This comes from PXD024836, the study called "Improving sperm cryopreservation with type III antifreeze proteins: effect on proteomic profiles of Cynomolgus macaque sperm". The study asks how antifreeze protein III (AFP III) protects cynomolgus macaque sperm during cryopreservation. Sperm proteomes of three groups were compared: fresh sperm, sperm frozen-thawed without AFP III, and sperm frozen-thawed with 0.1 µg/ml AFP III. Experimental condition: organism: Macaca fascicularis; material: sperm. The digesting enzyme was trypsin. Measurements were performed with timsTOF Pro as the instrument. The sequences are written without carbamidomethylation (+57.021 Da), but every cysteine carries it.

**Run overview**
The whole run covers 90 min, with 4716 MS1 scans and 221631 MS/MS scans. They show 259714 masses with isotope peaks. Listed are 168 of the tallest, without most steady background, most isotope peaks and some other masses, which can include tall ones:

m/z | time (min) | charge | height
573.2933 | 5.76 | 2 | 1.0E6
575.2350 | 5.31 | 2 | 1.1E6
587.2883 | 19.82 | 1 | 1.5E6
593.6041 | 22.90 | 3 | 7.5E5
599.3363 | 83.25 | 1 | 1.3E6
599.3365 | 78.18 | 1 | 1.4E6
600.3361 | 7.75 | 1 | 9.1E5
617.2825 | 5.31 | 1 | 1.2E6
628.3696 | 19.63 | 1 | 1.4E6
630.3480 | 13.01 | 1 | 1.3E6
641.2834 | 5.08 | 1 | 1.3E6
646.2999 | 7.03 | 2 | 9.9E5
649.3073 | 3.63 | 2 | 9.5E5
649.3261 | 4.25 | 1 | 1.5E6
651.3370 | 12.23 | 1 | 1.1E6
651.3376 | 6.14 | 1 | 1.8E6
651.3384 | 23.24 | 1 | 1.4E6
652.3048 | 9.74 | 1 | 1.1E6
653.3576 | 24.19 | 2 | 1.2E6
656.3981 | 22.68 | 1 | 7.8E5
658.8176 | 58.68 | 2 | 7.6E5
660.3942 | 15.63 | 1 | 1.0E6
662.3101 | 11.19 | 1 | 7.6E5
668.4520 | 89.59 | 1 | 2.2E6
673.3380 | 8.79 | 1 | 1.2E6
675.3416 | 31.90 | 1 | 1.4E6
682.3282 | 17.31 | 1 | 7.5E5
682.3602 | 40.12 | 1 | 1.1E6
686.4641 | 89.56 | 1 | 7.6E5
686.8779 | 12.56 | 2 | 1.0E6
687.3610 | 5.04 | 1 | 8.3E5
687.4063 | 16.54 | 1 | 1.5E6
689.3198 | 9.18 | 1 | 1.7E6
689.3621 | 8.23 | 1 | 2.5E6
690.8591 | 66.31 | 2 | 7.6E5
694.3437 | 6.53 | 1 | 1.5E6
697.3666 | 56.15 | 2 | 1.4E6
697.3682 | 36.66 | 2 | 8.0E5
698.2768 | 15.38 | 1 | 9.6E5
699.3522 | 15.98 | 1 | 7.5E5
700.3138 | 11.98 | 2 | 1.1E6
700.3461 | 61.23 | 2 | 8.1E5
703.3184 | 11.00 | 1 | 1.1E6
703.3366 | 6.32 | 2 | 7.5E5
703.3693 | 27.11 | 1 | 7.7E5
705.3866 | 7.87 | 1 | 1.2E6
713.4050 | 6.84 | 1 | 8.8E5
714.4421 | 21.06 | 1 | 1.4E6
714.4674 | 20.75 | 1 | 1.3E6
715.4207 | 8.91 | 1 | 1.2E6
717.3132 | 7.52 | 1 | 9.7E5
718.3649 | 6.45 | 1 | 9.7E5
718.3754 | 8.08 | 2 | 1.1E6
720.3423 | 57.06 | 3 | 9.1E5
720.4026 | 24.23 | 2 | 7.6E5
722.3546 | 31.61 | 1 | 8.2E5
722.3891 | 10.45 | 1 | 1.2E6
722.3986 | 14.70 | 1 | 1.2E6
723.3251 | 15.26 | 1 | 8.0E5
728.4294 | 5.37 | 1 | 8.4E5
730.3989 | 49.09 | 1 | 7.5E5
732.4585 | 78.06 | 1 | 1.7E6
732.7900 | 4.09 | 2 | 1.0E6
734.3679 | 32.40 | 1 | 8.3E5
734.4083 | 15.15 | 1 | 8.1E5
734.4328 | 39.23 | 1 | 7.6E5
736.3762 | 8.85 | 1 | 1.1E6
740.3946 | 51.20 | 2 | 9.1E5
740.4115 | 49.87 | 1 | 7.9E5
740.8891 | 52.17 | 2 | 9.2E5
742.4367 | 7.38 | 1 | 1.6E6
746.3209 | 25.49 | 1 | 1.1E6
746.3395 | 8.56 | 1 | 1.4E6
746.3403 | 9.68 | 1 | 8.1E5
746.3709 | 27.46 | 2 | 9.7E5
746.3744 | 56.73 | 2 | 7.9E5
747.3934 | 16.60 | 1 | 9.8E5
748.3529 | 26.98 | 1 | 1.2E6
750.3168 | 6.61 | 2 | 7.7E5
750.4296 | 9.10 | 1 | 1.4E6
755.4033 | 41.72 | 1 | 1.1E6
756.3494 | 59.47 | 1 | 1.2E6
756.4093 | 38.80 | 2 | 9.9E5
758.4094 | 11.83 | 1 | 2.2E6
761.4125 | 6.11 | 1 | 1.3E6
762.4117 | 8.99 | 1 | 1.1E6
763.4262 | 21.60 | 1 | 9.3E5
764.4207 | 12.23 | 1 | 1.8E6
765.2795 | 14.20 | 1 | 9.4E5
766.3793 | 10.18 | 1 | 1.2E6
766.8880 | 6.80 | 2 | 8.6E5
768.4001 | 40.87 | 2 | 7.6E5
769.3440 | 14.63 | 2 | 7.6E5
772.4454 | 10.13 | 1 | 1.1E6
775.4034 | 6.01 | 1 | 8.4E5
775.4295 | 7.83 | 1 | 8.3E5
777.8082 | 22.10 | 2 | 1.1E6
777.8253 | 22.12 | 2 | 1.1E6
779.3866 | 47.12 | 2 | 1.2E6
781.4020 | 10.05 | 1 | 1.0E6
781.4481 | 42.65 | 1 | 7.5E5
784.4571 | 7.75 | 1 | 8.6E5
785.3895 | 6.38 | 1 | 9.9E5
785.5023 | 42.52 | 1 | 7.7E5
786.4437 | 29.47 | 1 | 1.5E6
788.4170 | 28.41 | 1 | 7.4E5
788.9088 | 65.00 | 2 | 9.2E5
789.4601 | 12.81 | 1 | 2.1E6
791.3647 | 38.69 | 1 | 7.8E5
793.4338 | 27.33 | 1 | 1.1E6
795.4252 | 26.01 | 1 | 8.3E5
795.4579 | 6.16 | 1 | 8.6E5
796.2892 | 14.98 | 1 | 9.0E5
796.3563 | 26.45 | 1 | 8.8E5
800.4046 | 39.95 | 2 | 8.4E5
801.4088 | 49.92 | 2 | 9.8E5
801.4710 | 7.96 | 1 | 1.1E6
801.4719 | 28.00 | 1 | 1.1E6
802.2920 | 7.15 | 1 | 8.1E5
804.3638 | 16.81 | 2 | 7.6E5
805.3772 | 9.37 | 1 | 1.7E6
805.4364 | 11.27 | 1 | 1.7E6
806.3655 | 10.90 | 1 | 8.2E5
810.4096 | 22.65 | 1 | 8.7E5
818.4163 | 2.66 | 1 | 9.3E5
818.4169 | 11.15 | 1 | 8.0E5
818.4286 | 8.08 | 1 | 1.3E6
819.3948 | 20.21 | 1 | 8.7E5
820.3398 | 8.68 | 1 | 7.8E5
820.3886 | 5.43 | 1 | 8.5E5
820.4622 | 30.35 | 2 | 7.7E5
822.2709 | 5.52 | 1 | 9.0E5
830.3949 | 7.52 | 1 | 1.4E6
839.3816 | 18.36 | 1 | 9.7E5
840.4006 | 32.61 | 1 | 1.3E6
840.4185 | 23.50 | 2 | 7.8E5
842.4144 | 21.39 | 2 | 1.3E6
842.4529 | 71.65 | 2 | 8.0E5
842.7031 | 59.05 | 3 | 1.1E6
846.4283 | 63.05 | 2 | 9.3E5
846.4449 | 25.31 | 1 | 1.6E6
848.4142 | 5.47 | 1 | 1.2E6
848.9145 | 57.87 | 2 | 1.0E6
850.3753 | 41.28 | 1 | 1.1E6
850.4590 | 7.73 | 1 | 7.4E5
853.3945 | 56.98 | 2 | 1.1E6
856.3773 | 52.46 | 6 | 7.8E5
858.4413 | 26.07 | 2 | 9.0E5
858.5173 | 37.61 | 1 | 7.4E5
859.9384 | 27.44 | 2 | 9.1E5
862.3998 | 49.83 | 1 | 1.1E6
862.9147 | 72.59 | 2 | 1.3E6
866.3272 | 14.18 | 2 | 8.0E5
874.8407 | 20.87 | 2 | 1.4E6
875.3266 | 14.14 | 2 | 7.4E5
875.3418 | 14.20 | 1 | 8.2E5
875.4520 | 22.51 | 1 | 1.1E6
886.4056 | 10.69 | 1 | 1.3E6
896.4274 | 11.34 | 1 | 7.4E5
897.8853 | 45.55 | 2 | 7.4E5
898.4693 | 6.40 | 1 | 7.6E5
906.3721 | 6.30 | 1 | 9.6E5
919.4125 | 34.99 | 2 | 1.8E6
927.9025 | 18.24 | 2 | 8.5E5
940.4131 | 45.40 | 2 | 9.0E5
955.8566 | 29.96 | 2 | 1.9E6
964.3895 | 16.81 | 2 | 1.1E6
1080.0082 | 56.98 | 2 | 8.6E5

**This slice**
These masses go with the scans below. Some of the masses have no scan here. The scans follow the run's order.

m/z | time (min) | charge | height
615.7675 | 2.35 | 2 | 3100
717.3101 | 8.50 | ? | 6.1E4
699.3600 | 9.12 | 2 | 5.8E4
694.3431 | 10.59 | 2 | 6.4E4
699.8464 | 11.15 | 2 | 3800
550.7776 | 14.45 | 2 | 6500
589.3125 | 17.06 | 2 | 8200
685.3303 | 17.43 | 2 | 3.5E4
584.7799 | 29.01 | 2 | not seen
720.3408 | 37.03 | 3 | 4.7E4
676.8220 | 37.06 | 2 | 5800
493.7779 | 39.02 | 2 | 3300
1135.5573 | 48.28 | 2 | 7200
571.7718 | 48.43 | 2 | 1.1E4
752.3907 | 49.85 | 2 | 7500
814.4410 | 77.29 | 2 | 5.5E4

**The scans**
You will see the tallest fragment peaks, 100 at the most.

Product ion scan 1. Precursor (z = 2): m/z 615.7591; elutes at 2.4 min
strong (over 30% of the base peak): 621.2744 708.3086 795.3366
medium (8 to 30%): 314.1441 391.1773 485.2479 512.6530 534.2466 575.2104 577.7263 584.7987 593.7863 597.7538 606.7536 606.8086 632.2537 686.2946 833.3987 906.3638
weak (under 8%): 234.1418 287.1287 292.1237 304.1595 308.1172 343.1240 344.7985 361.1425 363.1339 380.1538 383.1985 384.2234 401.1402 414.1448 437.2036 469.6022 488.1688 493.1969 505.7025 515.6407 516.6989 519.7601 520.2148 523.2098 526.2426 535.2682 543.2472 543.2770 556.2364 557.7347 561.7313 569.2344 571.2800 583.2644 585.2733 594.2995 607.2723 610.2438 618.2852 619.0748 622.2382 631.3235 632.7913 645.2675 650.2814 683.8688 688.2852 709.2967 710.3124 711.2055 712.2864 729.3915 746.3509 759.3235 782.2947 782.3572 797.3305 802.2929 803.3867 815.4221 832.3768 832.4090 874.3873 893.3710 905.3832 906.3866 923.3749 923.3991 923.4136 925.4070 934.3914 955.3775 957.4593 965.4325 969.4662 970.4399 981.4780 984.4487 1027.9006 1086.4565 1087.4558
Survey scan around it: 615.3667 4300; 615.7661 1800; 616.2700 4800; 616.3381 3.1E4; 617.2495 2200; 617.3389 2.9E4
Plausible peptides: {"GSYQSSSTEER": "almost certain, 99%"}
Peak identities: {"y2-NH3": 287.1287, "y2": 304.1595, "b3": 308.1172, "b5": 523.2098, "y4": 534.2466, "p-H2O++": 606.7536, "b6": 610.2438, "y5": 621.2744, "y6": 708.3086, "y7": 795.3366, "y8-H2O": 905.3832, "y8-NH3": 906.3866, "y8": 923.4136, "y9": 1086.4565}

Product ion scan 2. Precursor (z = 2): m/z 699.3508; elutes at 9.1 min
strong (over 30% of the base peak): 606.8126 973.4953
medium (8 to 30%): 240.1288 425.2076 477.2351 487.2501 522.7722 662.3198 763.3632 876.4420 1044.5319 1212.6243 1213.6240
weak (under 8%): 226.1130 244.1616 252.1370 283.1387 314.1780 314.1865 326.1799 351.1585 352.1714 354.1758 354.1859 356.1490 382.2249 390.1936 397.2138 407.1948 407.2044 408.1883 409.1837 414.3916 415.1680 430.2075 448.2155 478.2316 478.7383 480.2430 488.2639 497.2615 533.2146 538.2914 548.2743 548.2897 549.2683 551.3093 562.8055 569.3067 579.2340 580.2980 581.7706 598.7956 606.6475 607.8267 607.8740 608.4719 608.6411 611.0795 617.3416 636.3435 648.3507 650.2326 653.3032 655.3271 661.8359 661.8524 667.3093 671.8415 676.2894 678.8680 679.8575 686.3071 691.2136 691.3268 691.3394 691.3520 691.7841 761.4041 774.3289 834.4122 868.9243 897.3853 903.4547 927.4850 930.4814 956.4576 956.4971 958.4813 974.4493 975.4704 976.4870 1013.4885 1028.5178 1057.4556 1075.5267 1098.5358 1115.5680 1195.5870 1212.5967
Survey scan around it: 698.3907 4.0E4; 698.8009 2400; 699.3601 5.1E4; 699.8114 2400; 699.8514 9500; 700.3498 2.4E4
Plausible peptides: {"GQPAAPLTNASSQR": "almost certain, 99%"}
Peak identities: {"b3": 283.1387, "a4": 326.1799, "b4": 354.1758, "a5": 397.2138, "b5-H2O": 407.2044, "b5-NH3": 408.1883, "b5": 425.2076, "y8-NH3++": 430.2075, "y4": 477.2351, "y9-NH3++": 478.7383, "y9++": 487.2501, "y10++": 522.7722, "y5": 548.2743, "int. PAAPLT": 551.3093, "y12++": 606.8126, "b7-H2O": 617.3416, "y13-H2O++": 661.8359, "y6": 662.3198, "y7": 763.3632, "y8": 876.4420, "b10-H2O": 903.4547, "y9-NH3": 956.4576, "y9": 973.4953, "y10": 1044.5319, "y11-NH3": 1098.5358, "y11": 1115.5680, "y12-NH3": 1195.5870, "y12": 1212.6243, "y12 isotope": 1213.6240}

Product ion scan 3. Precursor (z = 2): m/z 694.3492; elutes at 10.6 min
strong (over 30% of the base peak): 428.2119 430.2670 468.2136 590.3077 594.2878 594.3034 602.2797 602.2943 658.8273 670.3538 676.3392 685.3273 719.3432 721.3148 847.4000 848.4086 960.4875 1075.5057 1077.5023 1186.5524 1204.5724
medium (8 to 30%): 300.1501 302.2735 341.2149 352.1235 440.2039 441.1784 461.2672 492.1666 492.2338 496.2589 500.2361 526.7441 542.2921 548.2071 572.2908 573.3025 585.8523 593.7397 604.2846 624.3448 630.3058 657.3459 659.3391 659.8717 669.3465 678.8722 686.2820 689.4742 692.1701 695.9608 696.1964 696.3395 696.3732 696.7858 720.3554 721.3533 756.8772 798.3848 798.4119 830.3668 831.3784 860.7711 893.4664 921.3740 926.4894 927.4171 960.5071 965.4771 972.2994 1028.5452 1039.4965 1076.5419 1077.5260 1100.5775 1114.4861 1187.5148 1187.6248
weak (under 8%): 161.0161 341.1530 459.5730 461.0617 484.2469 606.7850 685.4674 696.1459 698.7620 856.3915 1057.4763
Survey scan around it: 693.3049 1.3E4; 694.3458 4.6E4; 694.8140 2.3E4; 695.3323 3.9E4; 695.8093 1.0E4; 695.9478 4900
Plausible peptides: {"ALQDLQEEADKK": "almost certain, 99%"}
Peak identities: {"b4": 428.2119, "y4": 461.2672, "y5-H2O": 572.2908, "y5": 590.3077, "y10++": 602.2943, "y11++": 658.8273, "b6": 669.3465, "y6": 719.3432, "b7": 798.4119, "y7-NH3": 830.3668, "y7": 847.4000, "b8": 927.4171, "y8": 960.5071, "y9": 1075.5057, "y10-NH3": 1186.5524}

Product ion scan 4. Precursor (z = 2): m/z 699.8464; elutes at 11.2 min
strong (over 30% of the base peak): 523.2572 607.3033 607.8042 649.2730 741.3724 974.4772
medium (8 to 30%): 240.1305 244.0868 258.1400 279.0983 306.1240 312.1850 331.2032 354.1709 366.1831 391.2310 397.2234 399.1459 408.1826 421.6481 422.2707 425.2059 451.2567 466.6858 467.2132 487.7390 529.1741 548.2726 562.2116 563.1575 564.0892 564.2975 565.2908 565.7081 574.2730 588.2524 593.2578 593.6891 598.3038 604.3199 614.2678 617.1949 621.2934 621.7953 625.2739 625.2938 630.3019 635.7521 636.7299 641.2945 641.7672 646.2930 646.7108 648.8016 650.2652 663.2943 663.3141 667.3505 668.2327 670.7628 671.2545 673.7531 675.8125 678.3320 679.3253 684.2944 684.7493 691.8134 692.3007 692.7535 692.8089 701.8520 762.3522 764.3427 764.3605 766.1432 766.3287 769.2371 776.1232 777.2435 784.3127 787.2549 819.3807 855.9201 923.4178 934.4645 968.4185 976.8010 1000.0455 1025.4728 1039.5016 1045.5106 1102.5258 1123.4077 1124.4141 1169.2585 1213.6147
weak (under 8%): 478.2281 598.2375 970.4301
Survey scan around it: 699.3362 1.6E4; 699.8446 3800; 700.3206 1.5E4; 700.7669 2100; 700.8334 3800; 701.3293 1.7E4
Relative to scan 2, the neutral mass is about 0.99 Da heavier. The peaks in common include scan 2's b4, b5 and y5. Shifted by that mass, divided by the ion's charge: scan 2's y6 to 663.3141, y7 to 764.3605, y9 to 974.4772, y9++ to 487.7390, y10 to 1045.5106.
Plausible peptides: {"GQPAAPLTN(+0.98)ASSQR": "more likely than not, 80%"}
Peak identities: {"int. PAA": 240.1305, "int. PLT": 312.1850, "b4": 354.1709, "b5-NH3": 408.1826, "b5": 425.2059, "y9++": 487.7390, "y10++": 523.2572, "y5": 548.2726, "y12-H2O++": 598.3038, "y12++": 607.3033, "y12++ isotope": 607.8042, "y6": 663.3141, "y7": 764.3605, "y9": 974.4772, "y10": 1045.5106, "y12": 1213.6147}

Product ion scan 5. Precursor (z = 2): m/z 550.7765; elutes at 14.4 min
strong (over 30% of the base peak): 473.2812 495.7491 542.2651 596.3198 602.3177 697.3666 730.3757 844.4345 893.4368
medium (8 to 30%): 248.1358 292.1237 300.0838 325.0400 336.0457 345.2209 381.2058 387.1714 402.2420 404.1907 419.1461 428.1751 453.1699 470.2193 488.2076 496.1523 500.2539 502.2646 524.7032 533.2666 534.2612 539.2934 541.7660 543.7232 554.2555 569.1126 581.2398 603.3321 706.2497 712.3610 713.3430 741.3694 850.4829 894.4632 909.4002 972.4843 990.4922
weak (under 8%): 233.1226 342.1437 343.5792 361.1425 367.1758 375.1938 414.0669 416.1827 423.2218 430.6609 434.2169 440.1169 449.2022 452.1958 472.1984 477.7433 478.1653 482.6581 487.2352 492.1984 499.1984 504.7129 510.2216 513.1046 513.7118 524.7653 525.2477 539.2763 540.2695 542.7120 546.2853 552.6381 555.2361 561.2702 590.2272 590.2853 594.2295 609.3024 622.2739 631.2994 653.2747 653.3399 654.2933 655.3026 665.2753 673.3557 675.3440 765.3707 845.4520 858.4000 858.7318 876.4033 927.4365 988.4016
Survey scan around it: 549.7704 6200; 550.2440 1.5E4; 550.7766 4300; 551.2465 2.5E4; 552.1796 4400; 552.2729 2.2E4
Plausible peptides: {"QQFTGHGGLR": "almost certain, 99%"}
Peak identities: {"y3": 345.2209, "y4": 402.2420, "b3": 404.1907, "y9-H2O++": 477.7433, "b4-NH3": 488.2076, "p-NH3++": 542.2651, "y6": 596.3198, "y7": 697.3666, "y8": 844.4345, "y9": 972.4843}

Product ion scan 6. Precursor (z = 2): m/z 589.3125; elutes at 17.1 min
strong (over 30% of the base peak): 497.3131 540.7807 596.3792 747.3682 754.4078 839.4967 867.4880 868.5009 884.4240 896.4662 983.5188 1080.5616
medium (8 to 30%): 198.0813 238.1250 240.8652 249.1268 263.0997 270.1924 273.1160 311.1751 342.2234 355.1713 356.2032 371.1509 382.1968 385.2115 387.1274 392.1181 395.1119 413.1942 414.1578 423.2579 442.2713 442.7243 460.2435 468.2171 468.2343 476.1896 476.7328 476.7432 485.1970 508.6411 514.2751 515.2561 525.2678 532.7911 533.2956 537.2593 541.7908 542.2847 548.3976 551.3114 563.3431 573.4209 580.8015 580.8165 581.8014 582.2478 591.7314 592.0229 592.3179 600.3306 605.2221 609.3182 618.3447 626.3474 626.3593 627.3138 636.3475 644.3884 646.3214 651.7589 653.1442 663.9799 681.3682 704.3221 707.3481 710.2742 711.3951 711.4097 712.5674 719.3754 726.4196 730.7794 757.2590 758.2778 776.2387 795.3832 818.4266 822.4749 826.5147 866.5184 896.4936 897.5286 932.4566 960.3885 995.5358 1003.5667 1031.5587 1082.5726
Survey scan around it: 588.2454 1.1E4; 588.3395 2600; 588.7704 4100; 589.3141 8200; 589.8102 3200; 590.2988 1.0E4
Plausible peptides: {"PPSGQDVPRPK": "highly likely, 85%"}
Peak identities: {"y6++": 356.2032, "y4": 497.3131, "y10++": 540.7807, "p-NH3++": 580.8015, "b6": 582.2478, "y5": 596.3792, "y6": 711.4097, "y8": 896.4936, "y9": 983.5188, "y10": 1080.5616}

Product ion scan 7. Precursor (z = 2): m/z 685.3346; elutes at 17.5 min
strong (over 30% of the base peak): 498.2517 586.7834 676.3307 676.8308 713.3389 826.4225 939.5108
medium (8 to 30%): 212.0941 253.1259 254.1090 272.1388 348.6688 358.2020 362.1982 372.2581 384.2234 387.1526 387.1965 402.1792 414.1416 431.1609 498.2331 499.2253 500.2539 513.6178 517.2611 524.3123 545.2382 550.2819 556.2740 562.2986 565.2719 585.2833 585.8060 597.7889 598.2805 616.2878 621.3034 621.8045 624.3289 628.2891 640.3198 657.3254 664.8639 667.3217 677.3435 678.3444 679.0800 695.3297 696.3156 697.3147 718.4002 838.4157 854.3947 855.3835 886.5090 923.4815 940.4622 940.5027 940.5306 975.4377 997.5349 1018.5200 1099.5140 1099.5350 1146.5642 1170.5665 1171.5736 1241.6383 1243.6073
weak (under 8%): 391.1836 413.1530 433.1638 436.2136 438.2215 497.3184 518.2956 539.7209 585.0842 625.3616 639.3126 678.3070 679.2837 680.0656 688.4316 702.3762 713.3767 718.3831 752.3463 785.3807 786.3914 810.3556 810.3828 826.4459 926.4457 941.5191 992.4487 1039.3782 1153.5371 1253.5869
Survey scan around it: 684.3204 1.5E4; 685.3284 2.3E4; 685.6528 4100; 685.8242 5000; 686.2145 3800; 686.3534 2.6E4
Plausible peptides: {"QAACIIQSHWR": "almost certain, 99%"}
Peak identities: {"b3-H2O": 253.1259, "b3-NH3": 254.1090, "b4-H2O": 413.1530, "b4-NH3": 414.1416, "b4": 431.1609, "y3": 498.2517, "y4": 585.2833, "b10++": 598.2805, "y10++": 621.3034, "y10++ isotope": 621.8045, "b6-H2O": 639.3126, "b6": 657.3254, "p-H2O++": 676.3307, "p-NH3++": 676.8308, "y5-H2O": 695.3297, "y5-NH3": 696.3156, "y5": 713.3389, "b7": 785.3807, "y6": 826.4225, "b8-H2O": 854.3947, "b8-NH3": 855.3835, "y7": 939.5108, "b9-NH3": 992.4487, "y8": 1099.5350, "y9-NH3": 1153.5371, "y9": 1170.5665, "y9 isotope": 1171.5736}

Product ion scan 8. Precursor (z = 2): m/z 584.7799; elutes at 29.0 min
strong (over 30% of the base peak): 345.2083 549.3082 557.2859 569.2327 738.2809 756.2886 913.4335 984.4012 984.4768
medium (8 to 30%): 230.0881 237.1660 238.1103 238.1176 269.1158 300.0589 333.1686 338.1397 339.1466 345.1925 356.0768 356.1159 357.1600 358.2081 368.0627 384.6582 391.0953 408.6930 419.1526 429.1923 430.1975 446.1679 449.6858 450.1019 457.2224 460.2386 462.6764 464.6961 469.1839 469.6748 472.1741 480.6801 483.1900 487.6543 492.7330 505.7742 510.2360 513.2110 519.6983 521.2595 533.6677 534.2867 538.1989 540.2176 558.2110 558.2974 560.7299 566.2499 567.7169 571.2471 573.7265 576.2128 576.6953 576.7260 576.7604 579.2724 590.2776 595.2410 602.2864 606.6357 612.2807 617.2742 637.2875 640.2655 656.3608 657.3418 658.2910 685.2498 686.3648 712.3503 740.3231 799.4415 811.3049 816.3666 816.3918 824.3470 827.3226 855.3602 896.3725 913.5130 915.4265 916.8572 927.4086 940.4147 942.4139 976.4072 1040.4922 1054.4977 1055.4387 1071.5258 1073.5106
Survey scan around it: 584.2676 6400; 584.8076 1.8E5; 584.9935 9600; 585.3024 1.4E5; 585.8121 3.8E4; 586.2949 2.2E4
Plausible peptides: {"PSAPCVPDPTK": "almost certain, 99%"}
Peak identities: {"b3-H2O": 238.1176, "y3": 345.2083, "int. PCV": 357.1600, "y7++": 408.6930, "y8++": 457.2224, "y4": 460.2386, "y9++": 492.7330, "b5": 513.2110, "y5": 557.2859, "int. PCVPD": 569.2327, "b6": 612.2807, "y6": 656.3608, "y7": 816.3918, "b8": 824.3470, "y8": 913.4335, "y9": 984.4768, "y10-NH3": 1054.4977, "y10": 1071.5258}

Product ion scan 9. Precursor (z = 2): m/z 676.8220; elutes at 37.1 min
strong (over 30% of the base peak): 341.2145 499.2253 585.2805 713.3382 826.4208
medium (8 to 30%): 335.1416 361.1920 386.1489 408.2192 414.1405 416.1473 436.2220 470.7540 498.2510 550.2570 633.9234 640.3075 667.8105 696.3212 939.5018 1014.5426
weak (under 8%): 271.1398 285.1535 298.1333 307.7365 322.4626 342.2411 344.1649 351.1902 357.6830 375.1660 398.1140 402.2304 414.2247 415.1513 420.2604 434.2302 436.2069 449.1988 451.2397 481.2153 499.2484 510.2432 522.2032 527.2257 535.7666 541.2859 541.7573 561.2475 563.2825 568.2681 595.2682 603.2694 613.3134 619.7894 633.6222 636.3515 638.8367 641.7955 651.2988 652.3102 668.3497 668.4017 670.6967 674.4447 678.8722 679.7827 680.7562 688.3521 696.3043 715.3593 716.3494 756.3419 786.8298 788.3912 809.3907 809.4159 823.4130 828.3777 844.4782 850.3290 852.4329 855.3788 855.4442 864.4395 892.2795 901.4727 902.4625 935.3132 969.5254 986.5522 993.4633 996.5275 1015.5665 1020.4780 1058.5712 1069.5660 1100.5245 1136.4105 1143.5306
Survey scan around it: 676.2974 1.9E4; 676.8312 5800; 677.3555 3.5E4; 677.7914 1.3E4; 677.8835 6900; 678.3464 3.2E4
Relative to scan 7, this peptide measures about 17.03 Da lighter. The peaks in common include that scan's y3, y4, y5, y6 and y7. Moved by the same mass: that scan's b4 to 414.1405, b6 to 640.3075.
Plausible peptides: {"(-17.03)-QAACIIQSHWR": "almost certain, 99%"}
Peak identities: {"y2-NH3": 344.1649, "y2": 361.1920, "b4": 414.1405, "y3": 498.2510, "a5": 499.2253, "b5": 527.2257, "y8-NH3++": 541.7573, "y4": 585.2805, "b6": 640.3075, "p-H2O++": 667.8105, "y5-NH3": 696.3043, "y5": 713.3382, "y6-NH3": 809.3907, "y6": 826.4208, "y7": 939.5018}

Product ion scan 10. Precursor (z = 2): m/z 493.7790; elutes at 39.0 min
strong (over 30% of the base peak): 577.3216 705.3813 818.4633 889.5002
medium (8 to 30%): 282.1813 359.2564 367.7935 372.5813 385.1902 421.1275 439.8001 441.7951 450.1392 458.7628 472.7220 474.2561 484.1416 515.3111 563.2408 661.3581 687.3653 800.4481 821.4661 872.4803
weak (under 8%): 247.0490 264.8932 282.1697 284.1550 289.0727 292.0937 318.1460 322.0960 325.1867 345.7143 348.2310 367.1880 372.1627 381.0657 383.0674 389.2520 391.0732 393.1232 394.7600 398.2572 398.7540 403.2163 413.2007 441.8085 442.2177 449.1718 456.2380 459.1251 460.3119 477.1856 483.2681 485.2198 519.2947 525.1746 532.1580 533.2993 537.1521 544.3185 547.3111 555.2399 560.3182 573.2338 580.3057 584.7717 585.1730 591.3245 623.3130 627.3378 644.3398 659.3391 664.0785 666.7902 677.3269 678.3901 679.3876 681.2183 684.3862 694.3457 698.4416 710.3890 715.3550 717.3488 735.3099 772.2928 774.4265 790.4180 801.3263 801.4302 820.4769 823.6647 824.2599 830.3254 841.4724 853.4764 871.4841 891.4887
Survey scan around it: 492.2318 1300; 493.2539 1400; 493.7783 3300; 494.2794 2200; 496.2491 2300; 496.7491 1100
Plausible peptides: {"PALQSTITR": "almost certain, 99%"}
Peak identities: {"b3": 282.1813, "y3": 389.2520, "int. STIT": 403.2163, "y5": 577.3216, "b6-H2O": 580.3057, "y6-H2O": 687.3653, "y6": 705.3813, "y7-H2O": 800.4481, "y7-NH3": 801.4302, "y7": 818.4633, "y8-H2O": 871.4841, "y8-NH3": 872.4803, "y8": 889.5002}

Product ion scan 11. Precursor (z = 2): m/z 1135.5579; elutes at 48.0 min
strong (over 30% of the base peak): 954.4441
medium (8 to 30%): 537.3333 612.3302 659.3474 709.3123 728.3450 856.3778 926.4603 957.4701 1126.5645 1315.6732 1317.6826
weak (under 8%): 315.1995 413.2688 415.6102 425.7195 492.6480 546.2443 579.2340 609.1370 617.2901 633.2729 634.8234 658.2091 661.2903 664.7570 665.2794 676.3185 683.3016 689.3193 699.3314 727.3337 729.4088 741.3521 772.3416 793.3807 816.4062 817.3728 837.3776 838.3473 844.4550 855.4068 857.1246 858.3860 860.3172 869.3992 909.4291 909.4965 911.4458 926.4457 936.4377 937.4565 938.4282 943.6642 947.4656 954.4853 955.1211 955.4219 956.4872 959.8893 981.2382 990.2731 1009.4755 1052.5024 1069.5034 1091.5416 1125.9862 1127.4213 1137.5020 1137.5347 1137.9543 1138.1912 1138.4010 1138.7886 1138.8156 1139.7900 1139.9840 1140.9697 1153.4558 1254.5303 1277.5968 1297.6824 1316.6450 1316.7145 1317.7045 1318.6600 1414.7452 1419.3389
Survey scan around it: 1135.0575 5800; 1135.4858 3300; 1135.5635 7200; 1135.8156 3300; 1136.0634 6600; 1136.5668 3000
Plausible peptides: {"LYTEGYQVPPGATYTAIEAPK at M+1": "more likely than not, 70%"}
Peak identities: {"y3": 315.1995, "b5-H2O": 546.2443, "a6": 699.3314, "b6-H2O": 709.3123, "b6": 727.3337, "y7": 729.4088, "b7-H2O": 837.3776, "b7-NH3": 838.3473, "b8-H2O": 936.4377, "y18-H2O++": 937.4565, "b8": 954.4441, "y20-H2O++": 1069.5034, "p-NH3++": 1126.5645, "y13-H2O": 1297.6824, "y13": 1315.6732, "y14": 1414.7452}

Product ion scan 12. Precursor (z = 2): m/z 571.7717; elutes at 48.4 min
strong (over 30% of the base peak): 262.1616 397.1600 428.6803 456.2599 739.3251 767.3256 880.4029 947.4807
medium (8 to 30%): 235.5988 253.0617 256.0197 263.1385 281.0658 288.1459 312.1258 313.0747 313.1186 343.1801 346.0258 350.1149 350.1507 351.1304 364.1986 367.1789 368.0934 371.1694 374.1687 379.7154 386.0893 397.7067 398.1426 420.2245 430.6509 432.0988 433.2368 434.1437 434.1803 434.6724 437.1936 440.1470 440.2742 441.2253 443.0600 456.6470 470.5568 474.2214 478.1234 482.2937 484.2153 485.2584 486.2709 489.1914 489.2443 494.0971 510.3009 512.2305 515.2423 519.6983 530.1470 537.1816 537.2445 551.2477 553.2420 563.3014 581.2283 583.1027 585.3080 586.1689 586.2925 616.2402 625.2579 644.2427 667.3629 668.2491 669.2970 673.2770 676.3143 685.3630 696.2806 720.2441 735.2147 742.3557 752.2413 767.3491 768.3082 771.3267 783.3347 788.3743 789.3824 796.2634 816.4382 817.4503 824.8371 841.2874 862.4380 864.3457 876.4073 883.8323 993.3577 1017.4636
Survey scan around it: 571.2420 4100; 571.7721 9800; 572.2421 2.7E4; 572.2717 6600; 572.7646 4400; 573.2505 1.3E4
Plausible peptides: no confident match

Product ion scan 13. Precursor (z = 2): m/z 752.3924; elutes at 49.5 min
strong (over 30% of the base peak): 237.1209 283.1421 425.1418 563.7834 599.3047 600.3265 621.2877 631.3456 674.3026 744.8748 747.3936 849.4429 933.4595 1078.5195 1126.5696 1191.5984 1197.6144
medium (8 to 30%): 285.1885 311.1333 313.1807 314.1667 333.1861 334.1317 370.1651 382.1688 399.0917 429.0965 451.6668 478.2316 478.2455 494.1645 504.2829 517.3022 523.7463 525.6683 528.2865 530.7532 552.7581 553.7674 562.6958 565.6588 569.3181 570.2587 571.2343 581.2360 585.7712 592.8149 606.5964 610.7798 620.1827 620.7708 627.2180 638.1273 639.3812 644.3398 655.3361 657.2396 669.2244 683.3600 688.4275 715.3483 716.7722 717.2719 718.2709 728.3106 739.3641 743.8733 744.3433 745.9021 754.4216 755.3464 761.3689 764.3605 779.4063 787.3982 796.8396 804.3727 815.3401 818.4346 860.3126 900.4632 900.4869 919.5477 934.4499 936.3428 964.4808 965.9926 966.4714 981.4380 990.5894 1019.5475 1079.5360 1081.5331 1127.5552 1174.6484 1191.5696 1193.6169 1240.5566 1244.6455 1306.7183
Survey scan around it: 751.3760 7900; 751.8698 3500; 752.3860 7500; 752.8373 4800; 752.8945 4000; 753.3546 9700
Plausible peptides: {"AQIINDAFNLASAR": "highly likely, 90%"}
Peak identities: {"a3": 285.1885, "b3": 313.1807, "y3": 333.1861, "y5": 517.3022, "y10-H2O++": 530.7532, "y6": 631.3456, "y12-NH3++": 644.3398, "b6": 655.3361, "p-NH3++": 743.8733, "y8": 849.4429, "y9": 964.4808, "y10": 1078.5195, "y11": 1191.5984}

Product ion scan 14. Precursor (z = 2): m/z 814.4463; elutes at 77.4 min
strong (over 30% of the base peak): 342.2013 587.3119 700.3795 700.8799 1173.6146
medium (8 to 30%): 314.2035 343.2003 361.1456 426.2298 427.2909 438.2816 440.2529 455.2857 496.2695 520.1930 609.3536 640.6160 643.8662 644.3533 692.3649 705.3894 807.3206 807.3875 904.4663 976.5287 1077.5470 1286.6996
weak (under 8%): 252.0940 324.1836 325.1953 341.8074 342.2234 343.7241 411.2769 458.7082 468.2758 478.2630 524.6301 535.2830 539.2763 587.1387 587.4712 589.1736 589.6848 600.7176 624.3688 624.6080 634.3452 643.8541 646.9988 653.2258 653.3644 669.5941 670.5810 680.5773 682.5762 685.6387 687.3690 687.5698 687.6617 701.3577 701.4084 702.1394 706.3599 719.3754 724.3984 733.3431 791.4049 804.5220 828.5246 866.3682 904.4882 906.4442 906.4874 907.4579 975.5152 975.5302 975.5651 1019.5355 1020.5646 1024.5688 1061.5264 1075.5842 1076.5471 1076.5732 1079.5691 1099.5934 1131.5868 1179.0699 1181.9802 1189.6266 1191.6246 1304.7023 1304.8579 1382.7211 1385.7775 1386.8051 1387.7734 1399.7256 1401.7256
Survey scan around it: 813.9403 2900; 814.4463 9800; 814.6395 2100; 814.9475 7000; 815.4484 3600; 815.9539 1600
Plausible peptides: {"ELVIPGIVDFEQIR": "almost certain, 99%"}
Peak identities: {"a3": 314.2035, "b3-H2O": 324.1836, "b3": 342.2013, "a4": 427.2909, "b4": 455.2857, "y10++": 587.3119, "b6": 609.3536, "y11++": 643.8541, "y5": 692.3649, "y6": 807.3875, "y7": 906.4442, "y8": 1019.5355, "y9": 1076.5732, "y10": 1173.6146, "y11": 1286.6996, "y12": 1385.7775}

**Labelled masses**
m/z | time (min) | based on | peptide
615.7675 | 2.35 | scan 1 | GSYQSSSTEER
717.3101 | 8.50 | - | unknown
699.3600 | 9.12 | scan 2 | GQPAAPLTNASSQR
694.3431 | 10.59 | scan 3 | ALQDLQEEADKK
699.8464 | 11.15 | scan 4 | GQPAAPLTN(+0.98)ASSQR (uncertain)
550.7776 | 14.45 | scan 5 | QQFTGHGGLR
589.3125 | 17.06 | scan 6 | PPSGQDVPRPK
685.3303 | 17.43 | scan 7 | QAACIIQSHWR
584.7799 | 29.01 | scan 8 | PSAPCVPDPTK
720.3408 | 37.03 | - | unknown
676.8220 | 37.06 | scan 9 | (-17.03)-QAACIIQSHWR
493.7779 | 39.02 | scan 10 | PALQSTITR
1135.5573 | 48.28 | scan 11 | LYTEGYQVPPGATYTAIEAPK at M+1 (uncertain)
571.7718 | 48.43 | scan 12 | unknown
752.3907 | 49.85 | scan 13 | AQIINDAFNLASAR
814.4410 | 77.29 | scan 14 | ELVIPGIVDFEQIR